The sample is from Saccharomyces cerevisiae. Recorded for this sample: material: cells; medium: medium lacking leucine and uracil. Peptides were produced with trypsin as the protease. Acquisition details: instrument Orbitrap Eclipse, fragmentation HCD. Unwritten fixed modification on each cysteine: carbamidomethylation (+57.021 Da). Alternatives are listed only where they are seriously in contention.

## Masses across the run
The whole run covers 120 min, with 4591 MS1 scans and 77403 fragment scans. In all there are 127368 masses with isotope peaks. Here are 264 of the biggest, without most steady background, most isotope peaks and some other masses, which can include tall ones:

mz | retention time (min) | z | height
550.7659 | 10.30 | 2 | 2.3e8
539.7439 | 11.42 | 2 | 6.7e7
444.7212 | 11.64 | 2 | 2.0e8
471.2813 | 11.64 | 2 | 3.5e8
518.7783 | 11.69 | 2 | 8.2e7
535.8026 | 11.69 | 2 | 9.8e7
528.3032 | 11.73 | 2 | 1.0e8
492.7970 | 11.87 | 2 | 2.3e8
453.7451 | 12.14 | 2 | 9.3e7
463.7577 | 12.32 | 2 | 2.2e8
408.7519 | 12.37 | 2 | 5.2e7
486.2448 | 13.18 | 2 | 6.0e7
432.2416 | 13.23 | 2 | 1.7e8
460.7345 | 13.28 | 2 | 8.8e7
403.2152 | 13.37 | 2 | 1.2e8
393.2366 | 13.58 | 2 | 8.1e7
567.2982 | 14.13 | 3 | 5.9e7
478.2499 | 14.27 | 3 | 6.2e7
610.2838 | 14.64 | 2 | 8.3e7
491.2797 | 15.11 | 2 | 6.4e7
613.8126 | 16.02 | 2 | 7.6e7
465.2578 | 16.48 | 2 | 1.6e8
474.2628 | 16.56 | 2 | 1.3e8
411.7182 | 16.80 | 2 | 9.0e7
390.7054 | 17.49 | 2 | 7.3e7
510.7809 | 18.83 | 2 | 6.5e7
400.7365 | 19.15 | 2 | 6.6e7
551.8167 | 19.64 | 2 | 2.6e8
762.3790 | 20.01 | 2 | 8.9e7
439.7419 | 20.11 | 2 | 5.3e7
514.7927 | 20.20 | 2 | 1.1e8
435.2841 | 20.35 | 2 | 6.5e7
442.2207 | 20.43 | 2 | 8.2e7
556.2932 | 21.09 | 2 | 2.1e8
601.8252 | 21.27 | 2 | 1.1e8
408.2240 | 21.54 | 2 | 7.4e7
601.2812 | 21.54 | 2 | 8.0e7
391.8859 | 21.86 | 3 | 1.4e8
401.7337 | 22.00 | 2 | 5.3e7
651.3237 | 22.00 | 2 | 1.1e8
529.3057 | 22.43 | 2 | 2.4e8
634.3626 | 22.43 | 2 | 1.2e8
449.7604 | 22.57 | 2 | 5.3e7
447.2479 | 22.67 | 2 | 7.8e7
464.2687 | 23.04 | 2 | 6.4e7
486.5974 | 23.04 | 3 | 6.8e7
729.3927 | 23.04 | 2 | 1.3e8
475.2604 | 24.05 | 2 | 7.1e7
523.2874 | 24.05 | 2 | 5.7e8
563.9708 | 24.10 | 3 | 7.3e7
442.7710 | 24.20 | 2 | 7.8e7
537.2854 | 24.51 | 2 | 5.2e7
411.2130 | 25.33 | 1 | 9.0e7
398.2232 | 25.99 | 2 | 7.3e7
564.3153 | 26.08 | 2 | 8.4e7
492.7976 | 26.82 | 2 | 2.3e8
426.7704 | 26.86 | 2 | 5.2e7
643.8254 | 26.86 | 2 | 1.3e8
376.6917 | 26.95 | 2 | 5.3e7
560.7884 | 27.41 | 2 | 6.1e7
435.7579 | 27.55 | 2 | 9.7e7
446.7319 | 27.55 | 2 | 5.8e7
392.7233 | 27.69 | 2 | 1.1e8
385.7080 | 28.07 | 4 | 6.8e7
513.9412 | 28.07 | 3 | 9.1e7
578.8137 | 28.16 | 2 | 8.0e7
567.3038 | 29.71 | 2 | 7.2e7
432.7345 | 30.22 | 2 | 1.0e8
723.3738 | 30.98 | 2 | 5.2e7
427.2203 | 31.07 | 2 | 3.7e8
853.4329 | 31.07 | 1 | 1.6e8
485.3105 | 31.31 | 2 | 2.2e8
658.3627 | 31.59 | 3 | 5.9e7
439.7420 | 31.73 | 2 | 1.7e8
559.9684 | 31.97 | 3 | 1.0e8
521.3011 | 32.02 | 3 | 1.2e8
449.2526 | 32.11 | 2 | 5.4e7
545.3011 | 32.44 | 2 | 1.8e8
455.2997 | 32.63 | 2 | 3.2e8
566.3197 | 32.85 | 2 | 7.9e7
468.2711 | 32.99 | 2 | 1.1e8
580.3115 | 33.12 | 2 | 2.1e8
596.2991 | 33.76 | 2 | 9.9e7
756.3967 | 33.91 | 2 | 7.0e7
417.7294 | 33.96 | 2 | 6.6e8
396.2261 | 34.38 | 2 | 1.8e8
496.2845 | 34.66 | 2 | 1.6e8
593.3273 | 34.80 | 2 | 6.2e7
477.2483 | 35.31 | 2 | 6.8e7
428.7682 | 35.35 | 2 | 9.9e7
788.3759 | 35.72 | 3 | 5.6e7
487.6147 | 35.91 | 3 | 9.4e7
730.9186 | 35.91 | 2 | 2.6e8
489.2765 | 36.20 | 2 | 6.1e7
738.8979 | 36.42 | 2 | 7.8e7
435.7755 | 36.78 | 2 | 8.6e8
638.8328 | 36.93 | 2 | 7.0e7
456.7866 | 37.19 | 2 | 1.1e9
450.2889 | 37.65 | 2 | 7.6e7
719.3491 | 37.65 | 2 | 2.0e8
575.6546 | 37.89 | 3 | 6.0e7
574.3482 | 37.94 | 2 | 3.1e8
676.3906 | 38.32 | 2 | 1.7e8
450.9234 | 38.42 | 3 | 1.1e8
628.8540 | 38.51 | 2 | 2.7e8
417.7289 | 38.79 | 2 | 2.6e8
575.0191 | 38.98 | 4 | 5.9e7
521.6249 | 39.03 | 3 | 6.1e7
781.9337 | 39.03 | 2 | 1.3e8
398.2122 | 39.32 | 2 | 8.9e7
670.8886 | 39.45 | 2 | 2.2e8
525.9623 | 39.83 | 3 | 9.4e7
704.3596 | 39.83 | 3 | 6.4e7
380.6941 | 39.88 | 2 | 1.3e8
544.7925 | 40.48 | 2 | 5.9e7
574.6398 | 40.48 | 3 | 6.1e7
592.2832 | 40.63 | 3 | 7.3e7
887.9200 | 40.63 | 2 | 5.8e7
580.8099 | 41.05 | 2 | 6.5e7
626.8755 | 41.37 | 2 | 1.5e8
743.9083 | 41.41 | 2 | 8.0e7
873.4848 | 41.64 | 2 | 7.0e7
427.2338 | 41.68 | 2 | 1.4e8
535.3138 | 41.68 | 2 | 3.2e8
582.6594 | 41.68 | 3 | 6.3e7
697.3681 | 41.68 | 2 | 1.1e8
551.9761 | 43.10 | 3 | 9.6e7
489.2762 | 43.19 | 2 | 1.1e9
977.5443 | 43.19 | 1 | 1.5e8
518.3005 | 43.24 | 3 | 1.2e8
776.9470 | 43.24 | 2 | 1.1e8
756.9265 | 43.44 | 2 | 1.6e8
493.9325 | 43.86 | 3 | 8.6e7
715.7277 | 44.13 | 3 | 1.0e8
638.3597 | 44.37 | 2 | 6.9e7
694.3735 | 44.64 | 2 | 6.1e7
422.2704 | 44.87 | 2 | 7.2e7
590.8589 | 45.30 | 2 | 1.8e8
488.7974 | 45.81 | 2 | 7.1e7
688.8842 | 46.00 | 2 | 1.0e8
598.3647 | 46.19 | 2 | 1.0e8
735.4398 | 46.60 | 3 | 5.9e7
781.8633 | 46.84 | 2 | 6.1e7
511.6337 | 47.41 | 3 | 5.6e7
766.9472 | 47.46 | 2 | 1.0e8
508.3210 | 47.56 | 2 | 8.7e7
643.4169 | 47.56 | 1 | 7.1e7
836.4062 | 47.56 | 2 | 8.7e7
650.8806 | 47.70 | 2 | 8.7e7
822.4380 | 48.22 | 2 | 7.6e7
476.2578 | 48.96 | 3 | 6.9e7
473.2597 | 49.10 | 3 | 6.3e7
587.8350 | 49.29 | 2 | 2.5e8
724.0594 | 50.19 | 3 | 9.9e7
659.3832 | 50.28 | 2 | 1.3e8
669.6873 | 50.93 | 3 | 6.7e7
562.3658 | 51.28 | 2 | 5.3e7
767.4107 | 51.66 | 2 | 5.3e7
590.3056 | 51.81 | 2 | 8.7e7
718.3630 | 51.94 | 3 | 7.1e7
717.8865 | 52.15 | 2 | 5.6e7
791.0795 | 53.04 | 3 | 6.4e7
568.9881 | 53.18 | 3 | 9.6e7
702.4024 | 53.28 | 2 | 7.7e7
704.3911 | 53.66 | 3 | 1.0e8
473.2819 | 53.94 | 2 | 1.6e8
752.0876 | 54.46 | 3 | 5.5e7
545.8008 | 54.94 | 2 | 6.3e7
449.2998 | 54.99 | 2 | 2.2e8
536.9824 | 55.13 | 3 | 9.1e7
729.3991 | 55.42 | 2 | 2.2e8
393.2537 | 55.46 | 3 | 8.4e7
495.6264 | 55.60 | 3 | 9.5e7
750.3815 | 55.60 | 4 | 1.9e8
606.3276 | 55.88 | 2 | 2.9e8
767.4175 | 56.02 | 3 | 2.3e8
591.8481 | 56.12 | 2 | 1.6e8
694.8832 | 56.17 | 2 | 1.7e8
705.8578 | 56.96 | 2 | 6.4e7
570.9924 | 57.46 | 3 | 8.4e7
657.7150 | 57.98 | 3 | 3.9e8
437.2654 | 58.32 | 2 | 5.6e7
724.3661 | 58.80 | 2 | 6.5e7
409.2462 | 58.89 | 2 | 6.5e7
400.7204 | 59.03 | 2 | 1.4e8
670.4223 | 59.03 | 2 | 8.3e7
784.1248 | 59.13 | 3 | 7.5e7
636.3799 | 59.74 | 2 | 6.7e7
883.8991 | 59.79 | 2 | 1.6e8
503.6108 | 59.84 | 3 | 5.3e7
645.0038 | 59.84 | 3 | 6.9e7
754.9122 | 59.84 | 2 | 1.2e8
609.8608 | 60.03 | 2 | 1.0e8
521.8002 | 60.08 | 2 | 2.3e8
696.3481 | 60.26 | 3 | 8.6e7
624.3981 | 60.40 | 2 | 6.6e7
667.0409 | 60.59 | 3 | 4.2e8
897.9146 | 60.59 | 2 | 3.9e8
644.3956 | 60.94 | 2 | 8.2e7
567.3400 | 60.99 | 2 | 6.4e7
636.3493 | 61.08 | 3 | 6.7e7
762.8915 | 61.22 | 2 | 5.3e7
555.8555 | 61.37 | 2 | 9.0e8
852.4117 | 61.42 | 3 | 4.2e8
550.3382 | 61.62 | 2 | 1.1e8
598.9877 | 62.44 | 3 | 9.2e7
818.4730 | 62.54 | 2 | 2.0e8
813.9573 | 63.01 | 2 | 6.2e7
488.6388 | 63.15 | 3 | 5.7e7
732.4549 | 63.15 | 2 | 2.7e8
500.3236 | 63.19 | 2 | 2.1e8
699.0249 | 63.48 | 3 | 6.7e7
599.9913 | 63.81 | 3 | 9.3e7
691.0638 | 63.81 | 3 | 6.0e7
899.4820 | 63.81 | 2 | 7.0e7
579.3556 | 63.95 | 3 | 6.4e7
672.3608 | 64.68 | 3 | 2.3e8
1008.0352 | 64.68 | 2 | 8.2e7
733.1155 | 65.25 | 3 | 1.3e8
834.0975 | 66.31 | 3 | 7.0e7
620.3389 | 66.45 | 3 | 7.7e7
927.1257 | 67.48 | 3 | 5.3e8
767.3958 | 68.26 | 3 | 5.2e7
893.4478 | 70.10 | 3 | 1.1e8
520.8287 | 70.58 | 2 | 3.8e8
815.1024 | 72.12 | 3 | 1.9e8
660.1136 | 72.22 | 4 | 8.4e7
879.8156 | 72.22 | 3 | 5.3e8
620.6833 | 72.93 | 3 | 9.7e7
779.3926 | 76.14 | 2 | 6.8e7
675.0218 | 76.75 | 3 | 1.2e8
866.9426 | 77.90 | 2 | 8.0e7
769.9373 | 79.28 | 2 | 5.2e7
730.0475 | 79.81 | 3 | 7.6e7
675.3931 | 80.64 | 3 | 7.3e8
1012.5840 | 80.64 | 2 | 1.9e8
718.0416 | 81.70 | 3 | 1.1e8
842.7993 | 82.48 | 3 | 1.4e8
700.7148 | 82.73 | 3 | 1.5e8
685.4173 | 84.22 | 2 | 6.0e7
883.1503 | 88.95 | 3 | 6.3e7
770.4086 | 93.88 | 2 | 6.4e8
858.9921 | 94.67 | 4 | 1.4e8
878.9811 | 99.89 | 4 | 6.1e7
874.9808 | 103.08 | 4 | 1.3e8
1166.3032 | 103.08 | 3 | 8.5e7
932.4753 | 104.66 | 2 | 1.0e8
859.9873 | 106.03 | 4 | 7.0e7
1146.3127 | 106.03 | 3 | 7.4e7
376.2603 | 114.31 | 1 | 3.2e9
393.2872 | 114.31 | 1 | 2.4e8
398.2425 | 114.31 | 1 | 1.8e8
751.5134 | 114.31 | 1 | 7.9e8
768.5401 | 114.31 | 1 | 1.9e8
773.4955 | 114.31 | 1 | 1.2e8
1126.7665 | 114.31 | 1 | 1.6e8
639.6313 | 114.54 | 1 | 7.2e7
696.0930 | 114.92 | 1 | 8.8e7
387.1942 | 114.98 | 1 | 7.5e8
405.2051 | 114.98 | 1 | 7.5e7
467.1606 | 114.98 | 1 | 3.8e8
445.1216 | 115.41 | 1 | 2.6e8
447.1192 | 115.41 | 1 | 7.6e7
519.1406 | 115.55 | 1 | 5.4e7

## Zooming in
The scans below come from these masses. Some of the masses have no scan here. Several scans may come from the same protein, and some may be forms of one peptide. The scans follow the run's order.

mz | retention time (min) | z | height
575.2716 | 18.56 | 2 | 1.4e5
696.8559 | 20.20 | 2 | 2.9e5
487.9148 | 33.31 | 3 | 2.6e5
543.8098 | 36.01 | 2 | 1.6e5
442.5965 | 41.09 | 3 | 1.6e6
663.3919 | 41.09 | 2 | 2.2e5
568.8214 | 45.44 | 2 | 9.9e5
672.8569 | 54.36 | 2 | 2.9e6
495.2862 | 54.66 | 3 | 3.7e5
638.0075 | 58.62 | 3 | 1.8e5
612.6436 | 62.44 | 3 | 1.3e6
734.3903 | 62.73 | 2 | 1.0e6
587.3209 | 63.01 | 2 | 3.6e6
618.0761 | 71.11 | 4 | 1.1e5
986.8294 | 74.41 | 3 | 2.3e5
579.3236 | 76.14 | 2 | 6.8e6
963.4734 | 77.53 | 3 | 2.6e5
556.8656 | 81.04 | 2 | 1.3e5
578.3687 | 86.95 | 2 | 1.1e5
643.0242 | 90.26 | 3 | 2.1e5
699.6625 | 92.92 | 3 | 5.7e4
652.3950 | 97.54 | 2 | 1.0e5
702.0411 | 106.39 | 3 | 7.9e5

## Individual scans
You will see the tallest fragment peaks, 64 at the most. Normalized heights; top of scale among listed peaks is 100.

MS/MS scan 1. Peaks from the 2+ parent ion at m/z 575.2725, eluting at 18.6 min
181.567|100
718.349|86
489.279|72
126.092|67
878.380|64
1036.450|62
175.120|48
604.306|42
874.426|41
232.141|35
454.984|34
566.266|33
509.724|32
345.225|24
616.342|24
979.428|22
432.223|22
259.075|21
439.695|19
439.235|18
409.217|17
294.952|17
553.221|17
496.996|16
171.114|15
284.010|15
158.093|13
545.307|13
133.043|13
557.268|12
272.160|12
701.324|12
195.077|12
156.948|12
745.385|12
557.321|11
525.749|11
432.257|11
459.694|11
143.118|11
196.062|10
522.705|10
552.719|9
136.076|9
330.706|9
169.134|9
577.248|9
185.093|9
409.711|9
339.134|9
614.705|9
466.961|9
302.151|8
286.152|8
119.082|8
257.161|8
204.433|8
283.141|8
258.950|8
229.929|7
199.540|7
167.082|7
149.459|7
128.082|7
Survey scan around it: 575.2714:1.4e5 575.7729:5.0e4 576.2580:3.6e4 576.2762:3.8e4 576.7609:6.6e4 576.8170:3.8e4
Candidates: {"LGTCNDGSLGR": "secure"}
Peak identities:
175.12 → y1 +R
232.14 → y2 +G
345.23 → y3 +L
432.26 → y4 +S
489.28 → y5 +G
604.31 → y6 +D
718.35 → y7 +N
878.38 → y8 +C
439.70 → y8^2
979.43 → y9 +T
1036.45 → y10 +G
171.11 → b2 +LG
272.16 → b3 +T
158.09 → y1-NH3
701.32 → y7-NH3
509.72 → y10-H2O^2
143.12 → a2
566.27 → p-H2O^2
133.04 → C(cam) immonium
Probably co-isolated: EM[Oxidation]EEAIEQR (2+, m/z 575.76): y3 432.22, y4 545.31, y5 616.34, y6 745.39, y7 874.43

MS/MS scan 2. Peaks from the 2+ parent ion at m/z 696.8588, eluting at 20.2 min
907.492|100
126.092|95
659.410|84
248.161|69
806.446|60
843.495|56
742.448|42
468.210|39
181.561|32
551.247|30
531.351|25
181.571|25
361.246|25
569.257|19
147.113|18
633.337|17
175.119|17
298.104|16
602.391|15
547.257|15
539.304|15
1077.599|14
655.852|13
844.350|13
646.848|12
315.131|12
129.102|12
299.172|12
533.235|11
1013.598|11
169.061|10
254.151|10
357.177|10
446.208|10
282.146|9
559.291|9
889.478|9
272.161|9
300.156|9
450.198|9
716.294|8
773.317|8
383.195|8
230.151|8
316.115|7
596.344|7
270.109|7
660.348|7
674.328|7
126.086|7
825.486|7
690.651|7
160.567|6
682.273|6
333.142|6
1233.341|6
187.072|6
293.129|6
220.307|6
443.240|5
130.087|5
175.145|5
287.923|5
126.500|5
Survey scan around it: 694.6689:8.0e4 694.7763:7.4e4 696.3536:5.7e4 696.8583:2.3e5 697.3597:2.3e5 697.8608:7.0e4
Candidates: {"EGEK[Acetyl]TM[Oxidation]GAK[Acetyl]ITK": "probable"}
Peak identities:
147.11 → y1 +K
248.16 → y2 +T
361.25 → y3 +I
531.35 → y4 +K[Acetyl]
602.39 → y5 +A
659.41 → y6 +G
806.45 → y7 +M[Oxidation]
907.49 → y8 +T
1077.60 → y9 +K[Acetyl]
539.30 → y9^2
187.07 → b2 +EG
316.12 → b3 +E
129.10 → y1-H2O
130.09 → y1-NH3
230.15 → y2-H2O
742.45 → y7-CH4SO
843.50 → y8-CH4SO
889.48 → y8-H2O
1013.60 → y9-CH4SO
169.06 → b2-H2O
298.10 → b3-H2O
468.21 → b4-H2O
569.26 → b5-H2O
716.29 → b6-H2O
773.32 → b7-H2O
844.35 → b8-H2O
254.15 → int(K[Acetyl]T-H2O)
272.16 → int(K[Acetyl]T)
282.15 → int(EK[Acetyl]-H2O)
299.17 → int(GAK[Acetyl])
300.16 → int(EK[Acetyl])
357.18 → int(GEK[Acetyl])
446.21 → int(M[Oxidation]GAK[Acetyl])
126.09 → K(ac)-NH3 immonium

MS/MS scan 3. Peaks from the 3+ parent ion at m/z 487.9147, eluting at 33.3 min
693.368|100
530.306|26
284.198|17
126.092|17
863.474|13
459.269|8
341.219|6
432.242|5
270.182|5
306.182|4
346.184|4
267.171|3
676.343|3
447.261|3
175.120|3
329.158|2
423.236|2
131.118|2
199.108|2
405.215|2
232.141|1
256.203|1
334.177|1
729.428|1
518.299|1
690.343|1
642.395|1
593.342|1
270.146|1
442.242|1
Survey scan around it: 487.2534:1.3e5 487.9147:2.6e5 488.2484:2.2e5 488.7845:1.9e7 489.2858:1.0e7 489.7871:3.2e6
Candidates: {"QVHFNNEK[Acetyl]FTR": "favoured"}
Peak identities:
175.12 → y1 +R
423.24 → y3 +FT
593.34 → y4 +K[Acetyl]
126.09 → K(ac)-NH3 immonium

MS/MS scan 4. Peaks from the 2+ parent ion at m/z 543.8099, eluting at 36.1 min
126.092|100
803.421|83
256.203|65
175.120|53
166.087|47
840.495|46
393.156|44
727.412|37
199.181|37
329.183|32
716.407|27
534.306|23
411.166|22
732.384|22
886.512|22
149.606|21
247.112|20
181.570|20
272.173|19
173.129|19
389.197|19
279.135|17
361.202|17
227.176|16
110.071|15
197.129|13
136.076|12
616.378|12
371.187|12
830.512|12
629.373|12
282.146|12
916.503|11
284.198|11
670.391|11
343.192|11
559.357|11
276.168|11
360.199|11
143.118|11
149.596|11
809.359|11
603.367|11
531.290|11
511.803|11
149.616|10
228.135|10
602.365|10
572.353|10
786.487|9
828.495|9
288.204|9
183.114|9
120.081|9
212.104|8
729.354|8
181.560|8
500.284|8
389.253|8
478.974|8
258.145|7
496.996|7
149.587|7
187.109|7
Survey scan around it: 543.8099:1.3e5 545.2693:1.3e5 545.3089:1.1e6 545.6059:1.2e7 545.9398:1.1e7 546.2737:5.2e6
Candidates: {"K[Acetyl]IACLVANR": "secure"}
Peak identities:
175.12 → y1 +R
360.20 → y3 +AN
572.35 → y5 +LV
732.38 → y6 +C
803.42 → y7 +A
916.50 → y8 +I
284.20 → b2 +K[Acetyl]I
727.41 → b6
143.12 → a1
256.20 → a2
126.09 → K(ac)-NH3 immonium

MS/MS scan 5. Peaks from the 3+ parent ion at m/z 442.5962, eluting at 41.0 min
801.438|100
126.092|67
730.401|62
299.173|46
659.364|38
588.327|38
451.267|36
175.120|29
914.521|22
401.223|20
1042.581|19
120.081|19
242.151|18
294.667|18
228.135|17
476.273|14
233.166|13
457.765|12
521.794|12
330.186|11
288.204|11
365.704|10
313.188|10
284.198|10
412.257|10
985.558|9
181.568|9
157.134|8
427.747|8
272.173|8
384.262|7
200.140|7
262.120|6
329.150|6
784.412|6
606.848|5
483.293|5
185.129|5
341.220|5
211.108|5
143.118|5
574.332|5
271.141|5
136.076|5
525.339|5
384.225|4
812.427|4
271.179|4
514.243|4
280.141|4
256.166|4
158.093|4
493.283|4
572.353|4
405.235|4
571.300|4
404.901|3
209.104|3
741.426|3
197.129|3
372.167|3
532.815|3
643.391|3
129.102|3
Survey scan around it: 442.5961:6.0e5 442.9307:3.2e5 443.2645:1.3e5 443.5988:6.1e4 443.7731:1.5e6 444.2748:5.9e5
Candidates: {"IK[Acetyl]GAIAAAHYIR": "secure"}
Peak identities:
175.12 → y1 +R
288.20 → y2 +I
451.27 → y3 +Y
588.33 → y4 +H
294.67 → y4^2
659.36 → y5 +A
330.19 → y5^2
730.40 → y6 +A
365.70 → y6^2
801.44 → y7 +A
401.22 → y7^2
914.52 → y8 +I
457.77 → y8^2
985.56 → y9 +A
493.28 → y9^2
1042.58 → y10 +G
521.79 → y10^2
606.85 → y11^2 +K[Acetyl]
404.90 → y11^3
284.20 → b2 +IK[Acetyl]
341.22 → b3 +G
412.26 → b4 +A
525.34 → b5 +I
158.09 → y1-NH3
271.18 → y2-NH3
571.30 → y4-NH3
784.41 → y7-NH3
384.26 → a4
157.13 → int(AI-CO)
185.13 → int(AI)
200.14 → int(K[Acetyl]G-CO)
209.10 → int(AH)
228.14 → int(K[Acetyl]G)
242.15 → int(GAI)
256.17 → int(AIA)
280.14 → int(AAH)
299.17 → int(K[Acetyl]GA)
313.19 → int(GAIA)
372.17 → int(AHY)
126.09 → K(ac)-NH3 immonium
136.08 → Y immonium
143.12 → K(ac) immonium
405.24 → y11^3+i

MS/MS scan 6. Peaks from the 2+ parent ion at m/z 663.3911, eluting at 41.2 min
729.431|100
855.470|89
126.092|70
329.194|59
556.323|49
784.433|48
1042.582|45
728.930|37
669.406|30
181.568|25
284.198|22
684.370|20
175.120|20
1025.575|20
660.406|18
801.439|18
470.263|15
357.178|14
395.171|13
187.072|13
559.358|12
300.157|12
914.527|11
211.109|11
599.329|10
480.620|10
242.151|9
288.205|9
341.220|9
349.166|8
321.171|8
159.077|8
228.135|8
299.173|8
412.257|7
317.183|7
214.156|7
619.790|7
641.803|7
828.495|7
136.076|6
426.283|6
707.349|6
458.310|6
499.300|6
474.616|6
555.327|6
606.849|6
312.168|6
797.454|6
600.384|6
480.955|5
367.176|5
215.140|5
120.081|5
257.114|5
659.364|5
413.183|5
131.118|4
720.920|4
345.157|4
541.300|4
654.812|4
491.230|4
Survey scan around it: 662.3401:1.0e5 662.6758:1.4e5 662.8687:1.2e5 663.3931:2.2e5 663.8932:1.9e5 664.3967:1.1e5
Same neutral mass as scan 5, at another charge and at about the same time. Recurring here: scan 5's b4, y1, y2, y5, y7, y8, y10 and y11^2.
Candidates: {"IK[Acetyl]GAIAAAHYIR": "secure"}
Peak identities:
175.12 → y1 +R
288.21 → y2 +I
659.36 → y5 +AHY
801.44 → y7 +AA
914.53 → y8 +I
1042.58 → y10 +GA
606.85 → y11^2 +K[Acetyl]
284.20 → b2 +IK[Acetyl]
341.22 → b3 +G
412.26 → b4 +A
126.09 → K(ac)-NH3 immonium
136.08 → Y immonium

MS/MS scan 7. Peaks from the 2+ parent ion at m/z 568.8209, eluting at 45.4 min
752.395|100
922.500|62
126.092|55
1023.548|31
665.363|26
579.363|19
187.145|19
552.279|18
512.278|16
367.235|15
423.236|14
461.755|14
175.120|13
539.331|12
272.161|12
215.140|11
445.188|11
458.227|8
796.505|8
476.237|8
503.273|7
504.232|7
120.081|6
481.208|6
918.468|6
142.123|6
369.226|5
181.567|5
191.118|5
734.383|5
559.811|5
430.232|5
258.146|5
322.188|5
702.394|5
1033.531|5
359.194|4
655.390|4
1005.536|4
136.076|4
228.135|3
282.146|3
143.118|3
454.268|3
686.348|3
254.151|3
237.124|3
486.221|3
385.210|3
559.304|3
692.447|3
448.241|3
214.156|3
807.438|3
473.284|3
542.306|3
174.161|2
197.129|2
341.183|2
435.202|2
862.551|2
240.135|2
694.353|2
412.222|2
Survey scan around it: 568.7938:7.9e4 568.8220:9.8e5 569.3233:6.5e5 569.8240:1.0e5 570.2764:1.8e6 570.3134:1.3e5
Candidates: {"ITK[Acetyl]SLETFR": "secure"}
Peak identities:
175.12 → y1 +R
322.19 → y2 +F
423.24 → y3 +T
552.28 → y4 +E
665.36 → y5 +L
752.40 → y6 +S
922.50 → y7 +K[Acetyl]
461.76 → y7^2
1023.55 → y8 +T
512.28 → y8^2
215.14 → b2 +IT
734.38 → y6-H2O
1005.54 → y8-H2O
503.27 → y8-H2O^2
197.13 → b2-H2O
367.24 → b3-H2O
454.27 → b4-H2O
187.15 → a2
559.81 → p-H2O^2
240.14 → int(K[Acetyl]S-H2O)
254.15 → int(TK[Acetyl]-H2O)
258.15 → int(K[Acetyl]S)
272.16 → int(TK[Acetyl])
341.18 → int(TK[Acetyl]S-H2O)
359.19 → int(TK[Acetyl]S)
120.08 → F immonium
126.09 → K(ac)-NH3 immonium
143.12 → K(ac) immonium

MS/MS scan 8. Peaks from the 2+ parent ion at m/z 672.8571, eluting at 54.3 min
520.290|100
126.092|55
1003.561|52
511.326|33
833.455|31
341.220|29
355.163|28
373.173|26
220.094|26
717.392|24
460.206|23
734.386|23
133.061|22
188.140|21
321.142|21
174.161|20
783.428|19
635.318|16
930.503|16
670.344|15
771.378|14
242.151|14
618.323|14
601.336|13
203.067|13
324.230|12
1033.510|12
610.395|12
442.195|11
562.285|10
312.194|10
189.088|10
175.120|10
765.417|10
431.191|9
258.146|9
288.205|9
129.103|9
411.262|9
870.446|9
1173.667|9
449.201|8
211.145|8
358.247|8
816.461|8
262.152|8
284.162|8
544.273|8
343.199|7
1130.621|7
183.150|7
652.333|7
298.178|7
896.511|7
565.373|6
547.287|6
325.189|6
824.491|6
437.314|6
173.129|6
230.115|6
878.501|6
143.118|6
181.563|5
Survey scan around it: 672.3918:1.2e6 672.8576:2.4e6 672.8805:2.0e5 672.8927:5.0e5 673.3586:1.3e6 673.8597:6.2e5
Candidates: {"DSK[Acetyl]SPIILQTSN": "secure"}
Peak identities:
133.06 → y1 +N
220.09 → y2 +S
321.14 → y3 +T
449.20 → y4 +Q
562.29 → y5 +L
203.07 → b2 +DS
373.17 → b3 +K[Acetyl]
460.21 → b4 +S
670.34 → b6 +PI
783.43 → b7 +I
896.51 → b8 +L
431.19 → y4-H2O
544.27 → y5-H2O
355.16 → b3-H2O
442.20 → b4-H2O
652.33 → b6-H2O
765.42 → b7-H2O
878.50 → b8-H2O
298.18 → int(SPI)
324.23 → int(PII)
325.19 → int(LQT-H2O)
343.20 → int(LQT)
411.26 → int(SPII)
437.31 → int(PIIL)
565.37 → int(PIILQ)
126.09 → K(ac)-NH3 immonium
143.12 → K(ac) immonium

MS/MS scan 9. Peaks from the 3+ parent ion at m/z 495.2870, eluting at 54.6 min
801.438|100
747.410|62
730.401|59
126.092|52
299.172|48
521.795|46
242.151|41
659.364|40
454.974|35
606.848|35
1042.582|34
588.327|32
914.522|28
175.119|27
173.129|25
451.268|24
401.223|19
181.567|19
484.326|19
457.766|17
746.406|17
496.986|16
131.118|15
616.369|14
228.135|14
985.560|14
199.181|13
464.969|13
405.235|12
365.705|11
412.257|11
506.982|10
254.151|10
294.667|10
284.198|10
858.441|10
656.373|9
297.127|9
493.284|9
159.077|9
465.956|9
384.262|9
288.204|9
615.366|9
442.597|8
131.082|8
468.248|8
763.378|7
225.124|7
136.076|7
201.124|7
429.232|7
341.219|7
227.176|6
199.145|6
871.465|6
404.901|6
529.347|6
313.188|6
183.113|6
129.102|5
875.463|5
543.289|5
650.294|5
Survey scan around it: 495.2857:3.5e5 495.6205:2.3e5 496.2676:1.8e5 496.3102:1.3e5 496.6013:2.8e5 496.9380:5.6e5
Relative to scan 6, this peptide measures about 158.07 Da heavier. The peaks in common include scan 6's y1, y2, y5, y7, y8, y10 and y11^2.
Candidates: {"ASIK[Acetyl]GAIAAAHYIR": "secure"}
Peak identities:
175.12 → y1 +R
288.20 → y2 +I
451.27 → y3 +Y
588.33 → y4 +H
294.67 → y4^2
659.36 → y5 +A
730.40 → y6 +A
365.71 → y6^2
801.44 → y7 +A
401.22 → y7^2
914.52 → y8 +I
457.77 → y8^2
985.56 → y9 +A
493.28 → y9^2
1042.58 → y10 +G
521.80 → y10^2
606.85 → y11^2 +K[Acetyl]
404.90 → y11^3
442.60 → y12^3 +I
159.08 → b2 +AS
254.15 → b3-H2O
131.08 → a2
173.13 → int(SI-CO)
183.11 → int(SI-H2O)
201.12 → int(SI)
228.14 → int(K[Acetyl]G)
242.15 → int(GAI)
284.20 → int(IK[Acetyl])
299.17 → int(K[Acetyl]GA)
313.19 → int(GAIA)
341.22 → int(IK[Acetyl]G)
412.26 → int(IK[Acetyl]GA)
126.09 → K(ac)-NH3 immonium
136.08 → Y immonium

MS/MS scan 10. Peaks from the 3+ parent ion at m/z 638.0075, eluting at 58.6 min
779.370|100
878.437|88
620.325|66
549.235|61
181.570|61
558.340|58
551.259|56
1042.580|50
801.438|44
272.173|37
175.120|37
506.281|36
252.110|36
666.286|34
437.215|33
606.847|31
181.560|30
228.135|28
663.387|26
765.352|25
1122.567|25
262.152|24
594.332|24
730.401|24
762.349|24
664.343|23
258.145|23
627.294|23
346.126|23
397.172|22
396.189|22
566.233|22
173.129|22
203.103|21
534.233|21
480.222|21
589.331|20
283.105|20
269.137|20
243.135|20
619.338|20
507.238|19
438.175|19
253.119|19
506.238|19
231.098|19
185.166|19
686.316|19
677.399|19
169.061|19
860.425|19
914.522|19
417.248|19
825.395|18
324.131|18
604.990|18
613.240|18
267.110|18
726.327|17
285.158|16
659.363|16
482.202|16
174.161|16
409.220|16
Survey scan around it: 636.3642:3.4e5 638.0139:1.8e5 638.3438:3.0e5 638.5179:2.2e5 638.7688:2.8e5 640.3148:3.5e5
Compared with scan 9, the neutral mass is about 428.16 Da heavier. Recurring here: scan 9's y1, y5, y6, y7, y8, y10 and y11^2.
Candidates: {"EGQNASIK[Acetyl]GAIAAAHYIR": "probable"}
Peak identities:
175.12 → y1 +R
659.36 → y5
730.40 → y6 +A
801.44 → y7 +A
914.52 → y8 +I
1042.58 → y10 +GA
606.85 → y11^2 +K[Acetyl]
663.39 → y12^2 +I
169.06 → b2-H2O
482.20 → b5-H2O

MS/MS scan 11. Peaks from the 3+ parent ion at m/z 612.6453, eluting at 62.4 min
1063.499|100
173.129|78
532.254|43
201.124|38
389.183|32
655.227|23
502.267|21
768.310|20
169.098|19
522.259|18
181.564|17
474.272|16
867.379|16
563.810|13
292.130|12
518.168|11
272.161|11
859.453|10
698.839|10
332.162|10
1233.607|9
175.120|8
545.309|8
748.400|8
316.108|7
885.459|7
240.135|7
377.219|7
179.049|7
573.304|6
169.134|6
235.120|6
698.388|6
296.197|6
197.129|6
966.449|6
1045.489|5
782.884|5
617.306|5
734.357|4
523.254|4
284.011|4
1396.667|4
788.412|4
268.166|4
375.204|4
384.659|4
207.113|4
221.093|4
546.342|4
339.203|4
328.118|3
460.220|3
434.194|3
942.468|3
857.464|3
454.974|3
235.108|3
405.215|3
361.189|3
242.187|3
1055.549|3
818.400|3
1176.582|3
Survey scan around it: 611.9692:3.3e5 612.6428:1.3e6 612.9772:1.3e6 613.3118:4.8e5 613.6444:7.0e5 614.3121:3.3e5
Candidates: {"SIAPAYGIPVVLHSDHC": "secure"}
Peak identities:
179.05 → y1 +C
316.11 → y2 +H
518.17 → y4 +SD
655.23 → y5 +H
328.12 → y5^2
768.31 → y6 +L
384.66 → y6^2
867.38 → y7 +V
434.19 → y7^2
966.45 → y8 +V
1063.50 → y9 +P
532.25 → y9^2
1176.58 → y10 +I
1233.61 → y11 +G
617.31 → y11^2
1396.67 → y12 +Y
698.84 → y12^2
734.36 → y13^2 +A
782.88 → y14^2 +P
522.26 → y14^3
818.40 → y15^2 +A
201.12 → b2 +SI
272.16 → b3 +A
1045.49 → y9-H2O
523.25 → y9-H2O^2
173.13 → a2
169.10 → int(AP)
169.13 → int(PV-CO)
197.13 → int(PV)
207.11 → int(AY-CO)
221.09 → int(YG)
235.11 → int(AY)
240.14 → int(APA)
268.17 → int(GIP)
292.13 → int(AYG)
296.20 → int(PVV)
332.16 → int(PAY)
389.18 → int(PAYG)
405.22 → int(AYGI)
502.27 → int(PAYGI)
546.34 → int(PVVLH)

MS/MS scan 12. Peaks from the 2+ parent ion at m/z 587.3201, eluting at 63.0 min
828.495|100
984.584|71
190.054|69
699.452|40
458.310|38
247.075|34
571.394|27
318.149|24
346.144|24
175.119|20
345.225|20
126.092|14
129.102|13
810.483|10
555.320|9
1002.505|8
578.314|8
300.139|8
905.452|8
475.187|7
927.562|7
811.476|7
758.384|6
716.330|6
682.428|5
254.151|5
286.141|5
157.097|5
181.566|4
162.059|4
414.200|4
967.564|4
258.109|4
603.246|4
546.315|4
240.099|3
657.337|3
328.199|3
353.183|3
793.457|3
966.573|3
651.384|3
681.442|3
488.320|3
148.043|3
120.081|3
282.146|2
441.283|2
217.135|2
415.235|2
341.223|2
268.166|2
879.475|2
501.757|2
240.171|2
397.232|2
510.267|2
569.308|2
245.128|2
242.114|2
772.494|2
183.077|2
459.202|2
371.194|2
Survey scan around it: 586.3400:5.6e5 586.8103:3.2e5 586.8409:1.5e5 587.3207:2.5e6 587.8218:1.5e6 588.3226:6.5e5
Candidates: {"[Acetyl]-M[Oxidation]GVEQILK[Acetyl]R": "secure"}
Peak identities:
175.12 → y1 +R
345.23 → y2 +K[Acetyl]
458.31 → y3 +L
571.39 → y4 +I
699.45 → y5 +Q
828.50 → y6 +E
927.56 → y7 +V
984.58 → y8 +G
190.05 → b1 +[Acetyl]-M[Oxidation]
247.08 → b2 +G
346.14 → b3 +V
475.19 → b4 +E
603.25 → b5 +Q
716.33 → b6 +I
328.20 → y2-NH3
441.28 → y3-NH3
682.43 → y5-NH3
810.48 → y6-H2O
811.48 → y6-NH3
966.57 → y8-H2O
967.56 → y8-NH3
183.08 → b2-CH4SO
282.15 → b3-CH4SO
162.06 → a1
318.15 → a3
555.32 → p-CH4SO^2
578.31 → p-H2O^2
129.10 → int(GV-CO)
157.10 → int(GV)
240.10 → int(EQ-H2O)
258.11 → int(EQ)
286.14 → int(GVE)
353.18 → int(EQI-H2O)
371.19 → int(EQI)
414.20 → int(GVEQ)
126.09 → K(ac)-NH3 immonium

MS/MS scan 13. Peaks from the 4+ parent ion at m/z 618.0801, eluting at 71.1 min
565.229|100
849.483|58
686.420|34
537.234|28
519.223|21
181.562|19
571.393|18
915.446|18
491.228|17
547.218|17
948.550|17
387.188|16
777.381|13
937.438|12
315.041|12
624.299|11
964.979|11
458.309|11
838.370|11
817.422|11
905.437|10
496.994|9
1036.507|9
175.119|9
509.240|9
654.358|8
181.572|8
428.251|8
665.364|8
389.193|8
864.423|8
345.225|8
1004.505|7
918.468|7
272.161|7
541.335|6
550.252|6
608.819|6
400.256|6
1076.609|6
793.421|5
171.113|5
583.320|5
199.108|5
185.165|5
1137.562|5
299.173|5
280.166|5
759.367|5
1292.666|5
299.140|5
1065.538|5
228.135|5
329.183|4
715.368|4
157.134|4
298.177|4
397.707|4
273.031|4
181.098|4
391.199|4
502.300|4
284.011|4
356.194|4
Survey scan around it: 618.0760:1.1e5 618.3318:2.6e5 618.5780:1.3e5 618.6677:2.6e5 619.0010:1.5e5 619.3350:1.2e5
Candidates: {"K[Acetyl]TGVIVGEDVHNLFTYAK[Acetyl]EHK": "outside chance"}
Peak identities:
583.32 → y4
654.36 → y5 +A
817.42 → y6 +Y
918.47 → y7 +T
1065.54 → y8 +F
1292.67 → y10 +NL
715.37 → y11^2 +H
915.45 → y15^2
964.98 → y16^2 +V
272.16 → b2 +K[Acetyl]T
329.18 → b3 +G
428.25 → b4 +V
541.34 → b5 +I
400.26 → a4

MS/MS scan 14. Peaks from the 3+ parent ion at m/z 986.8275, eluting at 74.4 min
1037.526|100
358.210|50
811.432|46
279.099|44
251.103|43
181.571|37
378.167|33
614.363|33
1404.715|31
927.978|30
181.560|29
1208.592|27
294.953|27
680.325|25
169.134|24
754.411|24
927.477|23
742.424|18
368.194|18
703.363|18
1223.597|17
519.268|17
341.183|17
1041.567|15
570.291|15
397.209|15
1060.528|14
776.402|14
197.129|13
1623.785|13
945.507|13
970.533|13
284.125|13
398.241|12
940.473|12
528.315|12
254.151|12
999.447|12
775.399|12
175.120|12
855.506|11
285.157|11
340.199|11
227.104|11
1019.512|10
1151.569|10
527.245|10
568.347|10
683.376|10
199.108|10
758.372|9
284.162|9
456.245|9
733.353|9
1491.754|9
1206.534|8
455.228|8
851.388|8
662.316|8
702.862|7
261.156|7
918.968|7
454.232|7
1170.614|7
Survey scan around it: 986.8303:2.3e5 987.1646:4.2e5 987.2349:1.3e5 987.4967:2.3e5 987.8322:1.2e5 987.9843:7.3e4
Candidates: {"DYVLNK[Acetyl]K[Acetyl]DYIMSPVGNPEGPEK[Acetyl]PNK": "probable"}
Peak identities:
261.16 → y2 +NK
358.21 → y3 +P
528.32 → y4 +K[Acetyl]
754.41 → y6 +PE
811.43 → y7 +G
940.47 → y8 +E
1037.53 → y9 +P
519.27 → y9^2
1151.57 → y10 +N
1208.59 → y11 +G
1404.72 → y13 +PV
702.86 → y13^2
1491.75 → y14 +S
279.10 → b2 +DY
378.17 → b3 +V
775.40 → b6 +LNK[Acetyl]
945.51 → b7 +K[Acetyl]
1060.53 → b8 +D
1223.60 → b9 +Y
340.20 → y3-H2O
341.18 → y3-NH3
1019.51 → y9-H2O
758.37 → b6-NH3
251.10 → a2
169.13 → int(PV-CO)
197.13 → int(PV)
199.11 → int(PE-CO)
227.10 → int(PE)
254.15 → int(PVG)
284.13 → int(PEG)
284.16 → int(SPV)
285.16 → int(NK[Acetyl])
368.19 → int(PVGN)
397.21 → int(PEK[Acetyl])
398.24 → int(LNK[Acetyl])
454.23 → int(GPEK[Acetyl])
456.25 → int(K[Acetyl]K[Acetyl]D)
568.35 → int(LNK[Acetyl]K[Acetyl])
570.29 → int(NK[Acetyl]K[Acetyl]D)
680.33 → int(PEGPEK[Acetyl])

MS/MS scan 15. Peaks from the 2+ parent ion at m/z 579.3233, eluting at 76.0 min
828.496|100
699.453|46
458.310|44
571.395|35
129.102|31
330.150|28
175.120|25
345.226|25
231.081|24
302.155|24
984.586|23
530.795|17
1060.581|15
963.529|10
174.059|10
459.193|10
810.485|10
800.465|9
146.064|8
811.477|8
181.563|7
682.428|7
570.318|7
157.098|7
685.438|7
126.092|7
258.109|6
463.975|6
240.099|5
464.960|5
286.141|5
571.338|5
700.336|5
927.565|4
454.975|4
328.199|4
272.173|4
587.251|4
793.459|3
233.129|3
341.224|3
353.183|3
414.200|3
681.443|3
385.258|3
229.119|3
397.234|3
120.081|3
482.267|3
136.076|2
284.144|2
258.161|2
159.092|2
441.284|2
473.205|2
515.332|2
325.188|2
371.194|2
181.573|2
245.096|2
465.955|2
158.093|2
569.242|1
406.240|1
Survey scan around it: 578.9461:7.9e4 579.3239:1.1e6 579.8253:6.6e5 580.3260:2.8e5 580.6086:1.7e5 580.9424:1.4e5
Against scan 12, this peptide measures about 15.99 Da lighter. Shared peaks include that scan's y1, y2, y3, y4, y5, y6, y7 and y8. Moved by the same mass: scan 12's b1 to 174.06, b2 to 231.08, b3 to 330.15, b4 to 459.19, b5 to 587.25.
Candidates: {"[Acetyl]-MGVEQILK[Acetyl]R": "secure"}
Peak identities:
175.12 → y1 +R
345.23 → y2 +K[Acetyl]
458.31 → y3 +L
571.40 → y4 +I
699.45 → y5 +Q
828.50 → y6 +E
927.57 → y7 +V
984.59 → y8 +G
174.06 → b1 +[Acetyl]-M
231.08 → b2 +G
330.15 → b3 +V
459.19 → b4 +E
587.25 → b5 +Q
700.34 → b6 +I
158.09 → y1-NH3
328.20 → y2-NH3
441.28 → y3-NH3
682.43 → y5-NH3
810.49 → y6-H2O
811.48 → y6-NH3
406.24 → y6-NH3^2
569.24 → b5-H2O
146.06 → a1
302.16 → a3
570.32 → p-H2O^2
129.10 → int(GV-CO)
157.10 → int(GV)
229.12 → int(VE)
240.10 → int(EQ-H2O)
258.11 → int(EQ)
286.14 → int(GVE)
353.18 → int(EQI-H2O)
371.19 → int(EQI)
414.20 → int(GVEQ)
126.09 → K(ac)-NH3 immonium

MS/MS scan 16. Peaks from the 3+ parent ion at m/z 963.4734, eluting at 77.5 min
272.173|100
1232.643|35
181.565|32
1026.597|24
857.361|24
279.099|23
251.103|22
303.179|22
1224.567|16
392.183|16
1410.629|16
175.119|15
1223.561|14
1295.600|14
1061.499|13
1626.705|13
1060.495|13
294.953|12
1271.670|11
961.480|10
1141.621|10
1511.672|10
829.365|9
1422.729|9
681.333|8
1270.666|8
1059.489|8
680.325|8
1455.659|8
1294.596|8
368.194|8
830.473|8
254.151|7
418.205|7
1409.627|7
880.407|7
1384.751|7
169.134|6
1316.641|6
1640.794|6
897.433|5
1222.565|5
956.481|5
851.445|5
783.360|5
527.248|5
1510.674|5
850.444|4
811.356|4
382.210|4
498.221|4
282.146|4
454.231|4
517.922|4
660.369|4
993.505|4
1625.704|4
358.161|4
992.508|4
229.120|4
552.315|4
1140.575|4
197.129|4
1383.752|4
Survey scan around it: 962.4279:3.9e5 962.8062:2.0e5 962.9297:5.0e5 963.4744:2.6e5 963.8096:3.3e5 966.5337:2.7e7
Candidates: {"DYIMSPVGNPEGPEK[Acetyl]PNK[Acetyl]K[Acetyl]FFDPR": "outside chance"}
Peak identities:
175.12 → y1 +R
272.17 → y2 +P
681.33 → y5 +FFD
851.45 → y6 +K[Acetyl]
1232.64 → y9 +PNK[Acetyl]
956.48 → y15^2
279.10 → b2 +DY
392.18 → b3 +I
1384.75 → y10-H2O
251.10 → a2
254.15 → int(PVG)
368.19 → int(PVGN)
382.21 → int(K[Acetyl]PN)
454.23 → int(GPEK[Acetyl])
552.32 → int(K[Acetyl]PNK[Acetyl])
680.33 → int(PEGPEK[Acetyl])

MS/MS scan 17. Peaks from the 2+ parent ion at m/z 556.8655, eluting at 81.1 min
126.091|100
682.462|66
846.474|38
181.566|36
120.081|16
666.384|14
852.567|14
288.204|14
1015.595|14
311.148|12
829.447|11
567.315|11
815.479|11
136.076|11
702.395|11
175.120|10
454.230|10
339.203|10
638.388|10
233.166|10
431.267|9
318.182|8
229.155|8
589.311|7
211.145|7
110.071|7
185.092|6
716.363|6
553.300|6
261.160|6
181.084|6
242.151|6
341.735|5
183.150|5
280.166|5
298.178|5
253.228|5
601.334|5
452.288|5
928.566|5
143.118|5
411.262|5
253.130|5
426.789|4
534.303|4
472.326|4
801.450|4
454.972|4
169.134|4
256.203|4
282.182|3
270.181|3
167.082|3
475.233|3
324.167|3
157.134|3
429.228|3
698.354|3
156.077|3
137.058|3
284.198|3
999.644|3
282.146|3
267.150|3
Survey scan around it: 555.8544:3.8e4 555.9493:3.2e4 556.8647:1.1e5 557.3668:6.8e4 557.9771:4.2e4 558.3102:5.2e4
Candidates: {"IFK[Acetyl]PLAILR": "secure"}
Peak identities:
175.12 → y1 +R
288.20 → y2 +L
472.33 → y4 +AI
682.46 → y6 +PL
341.74 → y6^2
852.57 → y7 +K[Acetyl]
426.79 → y7^2
999.64 → y8 +F
261.16 → b2 +IF
431.27 → b3 +K[Acetyl]
233.17 → a2
282.18 → int(PLA)
452.29 → int(K[Acetyl]PLA)
120.08 → F immonium
126.09 → K(ac)-NH3 immonium
143.12 → K(ac) immonium

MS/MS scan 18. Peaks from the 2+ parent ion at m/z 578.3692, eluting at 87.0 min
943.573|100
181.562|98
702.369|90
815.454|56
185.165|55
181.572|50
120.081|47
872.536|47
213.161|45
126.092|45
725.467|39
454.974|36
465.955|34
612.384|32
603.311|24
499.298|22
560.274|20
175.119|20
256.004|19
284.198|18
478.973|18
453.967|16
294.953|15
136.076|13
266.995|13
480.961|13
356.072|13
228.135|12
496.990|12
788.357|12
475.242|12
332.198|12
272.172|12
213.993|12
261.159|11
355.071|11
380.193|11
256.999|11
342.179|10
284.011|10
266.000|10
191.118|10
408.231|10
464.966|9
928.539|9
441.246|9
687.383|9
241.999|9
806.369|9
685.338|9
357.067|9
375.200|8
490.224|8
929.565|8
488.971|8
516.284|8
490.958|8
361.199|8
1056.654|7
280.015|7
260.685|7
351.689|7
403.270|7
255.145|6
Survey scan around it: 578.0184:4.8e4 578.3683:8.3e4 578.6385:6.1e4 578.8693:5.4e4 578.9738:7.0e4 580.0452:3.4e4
Candidates: {"VLAFLLNLPR": "secure"}
Peak identities:
175.12 → y1 +R
272.17 → y2 +P
499.30 → y4 +NL
612.38 → y5 +L
725.47 → y6 +L
872.54 → y7 +F
943.57 → y8 +A
1056.65 → y9 +L
213.16 → b2 +VL
284.20 → b3 +A
255.15 → y2-NH3
185.17 → a2
332.20 → int(LAF)
120.08 → F immonium

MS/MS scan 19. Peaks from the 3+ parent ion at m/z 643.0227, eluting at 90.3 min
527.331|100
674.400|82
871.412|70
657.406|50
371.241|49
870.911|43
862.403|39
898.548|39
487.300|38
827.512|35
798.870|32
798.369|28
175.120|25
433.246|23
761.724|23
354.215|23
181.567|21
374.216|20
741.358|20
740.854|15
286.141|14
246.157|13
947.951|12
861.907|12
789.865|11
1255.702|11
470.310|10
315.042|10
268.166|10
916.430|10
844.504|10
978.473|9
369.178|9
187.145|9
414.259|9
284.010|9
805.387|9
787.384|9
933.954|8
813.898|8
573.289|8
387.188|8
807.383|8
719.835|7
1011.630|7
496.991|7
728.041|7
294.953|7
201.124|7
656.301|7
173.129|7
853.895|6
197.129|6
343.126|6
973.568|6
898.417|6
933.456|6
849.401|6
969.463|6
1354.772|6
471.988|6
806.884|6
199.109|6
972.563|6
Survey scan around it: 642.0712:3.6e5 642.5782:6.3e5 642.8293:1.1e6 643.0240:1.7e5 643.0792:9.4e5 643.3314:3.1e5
Candidates: {"LSGSEVVDELAK[Acetyl]K[Acetyl]LQAR": "probable"}
Peak identities:
175.12 → y1 +R
246.16 → y2 +A
374.22 → y3 +Q
487.30 → y4 +L
657.41 → y5 +K[Acetyl]
827.51 → y6 +K[Acetyl]
414.26 → y6^2
898.55 → y7 +A
1011.63 → y8 +L
1255.70 → y10 +DE
1354.77 → y11 +V
201.12 → b2 +LS
573.29 → b6
787.38 → b8 +VD
916.43 → b9 +E
898.42 → b9-H2O
173.13 → a2

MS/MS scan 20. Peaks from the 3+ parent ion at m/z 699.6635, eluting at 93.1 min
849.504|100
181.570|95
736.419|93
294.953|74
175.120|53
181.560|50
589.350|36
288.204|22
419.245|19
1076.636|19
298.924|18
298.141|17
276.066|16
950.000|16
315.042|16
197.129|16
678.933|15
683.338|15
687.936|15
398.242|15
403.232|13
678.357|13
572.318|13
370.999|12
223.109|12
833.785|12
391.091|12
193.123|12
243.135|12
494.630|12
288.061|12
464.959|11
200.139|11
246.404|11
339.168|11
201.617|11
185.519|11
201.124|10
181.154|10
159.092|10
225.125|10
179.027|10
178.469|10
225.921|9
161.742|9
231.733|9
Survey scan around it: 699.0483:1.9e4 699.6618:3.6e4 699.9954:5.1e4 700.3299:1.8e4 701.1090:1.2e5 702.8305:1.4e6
Candidates: {"DCDSEEDK[Acetyl]NLLFK[Acetyl]MLR": "probable"}
Peak identities:
175.12 → y1 +R
288.20 → y2 +L
419.25 → y3 +M
589.35 → y4 +K[Acetyl]
736.42 → y5 +F
849.50 → y6 +L
1076.64 → y8 +NL
276.07 → b2 +DC
391.09 → b3 +D
398.24 → int(K[Acetyl]NL)

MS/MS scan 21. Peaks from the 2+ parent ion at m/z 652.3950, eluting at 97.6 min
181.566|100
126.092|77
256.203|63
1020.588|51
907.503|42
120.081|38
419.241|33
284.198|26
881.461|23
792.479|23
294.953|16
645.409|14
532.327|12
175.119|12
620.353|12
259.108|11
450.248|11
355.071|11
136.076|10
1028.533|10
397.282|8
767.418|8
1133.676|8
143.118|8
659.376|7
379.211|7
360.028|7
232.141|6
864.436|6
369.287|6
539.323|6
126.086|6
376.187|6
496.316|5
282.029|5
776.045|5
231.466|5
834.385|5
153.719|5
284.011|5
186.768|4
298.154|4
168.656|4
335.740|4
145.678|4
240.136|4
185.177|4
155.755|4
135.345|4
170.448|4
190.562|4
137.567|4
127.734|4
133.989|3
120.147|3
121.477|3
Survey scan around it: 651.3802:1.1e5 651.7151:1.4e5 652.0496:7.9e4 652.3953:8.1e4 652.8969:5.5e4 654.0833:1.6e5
Candidates: {"K[Acetyl]LIDFIIPFR": "secure"}
Peak identities:
175.12 → y1 +R
419.24 → y3 +PF
532.33 → y4 +I
645.41 → y5 +I
792.48 → y6 +F
907.50 → y7 +D
1020.59 → y8 +I
1133.68 → y9 +L
284.20 → b2 +K[Acetyl]L
397.28 → b3 +I
659.38 → b5 +DF
143.12 → a1
256.20 → a2
369.29 → a3
376.19 → int(IDF)
120.08 → F immonium
126.09 → K(ac)-NH3 immonium

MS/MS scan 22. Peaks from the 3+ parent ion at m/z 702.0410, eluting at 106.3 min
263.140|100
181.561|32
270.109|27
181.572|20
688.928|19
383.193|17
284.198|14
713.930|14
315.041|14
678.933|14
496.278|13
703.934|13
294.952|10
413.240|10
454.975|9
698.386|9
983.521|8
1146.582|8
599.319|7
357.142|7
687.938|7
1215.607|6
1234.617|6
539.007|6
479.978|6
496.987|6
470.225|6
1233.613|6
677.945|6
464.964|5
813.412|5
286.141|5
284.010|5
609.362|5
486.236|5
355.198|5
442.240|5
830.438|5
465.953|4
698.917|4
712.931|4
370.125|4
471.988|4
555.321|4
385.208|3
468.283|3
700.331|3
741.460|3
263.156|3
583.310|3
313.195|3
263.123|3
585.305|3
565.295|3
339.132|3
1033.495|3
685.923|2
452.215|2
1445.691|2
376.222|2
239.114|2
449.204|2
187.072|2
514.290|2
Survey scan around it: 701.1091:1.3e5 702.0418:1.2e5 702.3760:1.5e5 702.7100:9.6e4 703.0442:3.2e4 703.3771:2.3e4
Candidates: no peptide assigned

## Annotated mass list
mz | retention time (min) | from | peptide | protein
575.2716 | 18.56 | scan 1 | LGTCNDGSLGR | CCH1
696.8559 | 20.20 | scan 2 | EGEK[Acetyl]TM[Oxidation]GAK[Acetyl]ITK | FBA1
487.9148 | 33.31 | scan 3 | QVHFNNEK[Acetyl]FTR (uncertain) | DRN1, if the peptide is right
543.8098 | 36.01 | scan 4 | K[Acetyl]IACLVANR | PET127
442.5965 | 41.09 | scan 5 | IK[Acetyl]GAIAAAHYIR | FBA1
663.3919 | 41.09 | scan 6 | IK[Acetyl]GAIAAAHYIR | FBA1
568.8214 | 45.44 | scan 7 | ITK[Acetyl]SLETFR | FBA1
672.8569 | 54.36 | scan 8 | DSK[Acetyl]SPIILQTSN | FBA1
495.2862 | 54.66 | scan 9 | ASIK[Acetyl]GAIAAAHYIR | FBA1
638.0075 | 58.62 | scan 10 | EGQNASIK[Acetyl]GAIAAAHYIR | FBA1
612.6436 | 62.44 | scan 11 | SIAPAYGIPVVLHSDHC | FBA1
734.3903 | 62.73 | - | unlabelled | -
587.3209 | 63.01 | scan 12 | [Acetyl]-M[Oxidation]GVEQILK[Acetyl]R | FBA1
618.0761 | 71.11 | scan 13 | K[Acetyl]TGVIVGEDVHNLFTYAK[Acetyl]EHK (only a guess) | FBA1, if the peptide is right
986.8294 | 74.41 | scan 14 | DYVLNK[Acetyl]K[Acetyl]DYIMSPVGNPEGPEK[Acetyl]PNK | FBA1
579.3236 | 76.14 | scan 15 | [Acetyl]-MGVEQILK[Acetyl]R | FBA1
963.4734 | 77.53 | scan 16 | DYIMSPVGNPEGPEK[Acetyl]PNK[Acetyl]K[Acetyl]FFDPR (only a guess) | FBA1, if the peptide is right
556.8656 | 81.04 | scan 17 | IFK[Acetyl]PLAILR | CCH1
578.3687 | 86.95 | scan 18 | VLAFLLNLPR | DRN1
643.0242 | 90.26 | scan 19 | LSGSEVVDELAK[Acetyl]K[Acetyl]LQAR | DRN1
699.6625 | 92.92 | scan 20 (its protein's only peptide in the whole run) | DCDSEEDK[Acetyl]NLLFK[Acetyl]MLR | SPC97 (rests on one peptide)
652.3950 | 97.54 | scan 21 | K[Acetyl]LIDFIIPFR | CCH1
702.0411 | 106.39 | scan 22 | unlabelled | -

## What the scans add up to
- Scans 1, 17 and 21: 3 peptides of Calcium-channel protein CCH1 (CCH1, P50077). These scans cover residues 442-451, 524-532 and 1366-1376 of its 2039 residues.
- Scans 2, 5, 6, 7, 8, 9, 10, 11, 12, 14 and 15: 9 peptides of Fructose-bisphosphate aldolase (FBA1, P14540). These scans cover residues 1-9, 53-64, 78-112, 302-326 and 337-354 of its 359 residues. Scans 13 and 16 may belong here too.
- Scans 18 and 19: 2 peptides of CWF19-like protein DRN1 (DRN1, P53255). These scans cover residues 141-157 and 461-470 of its 507 residues. Scan 3 may belong here too.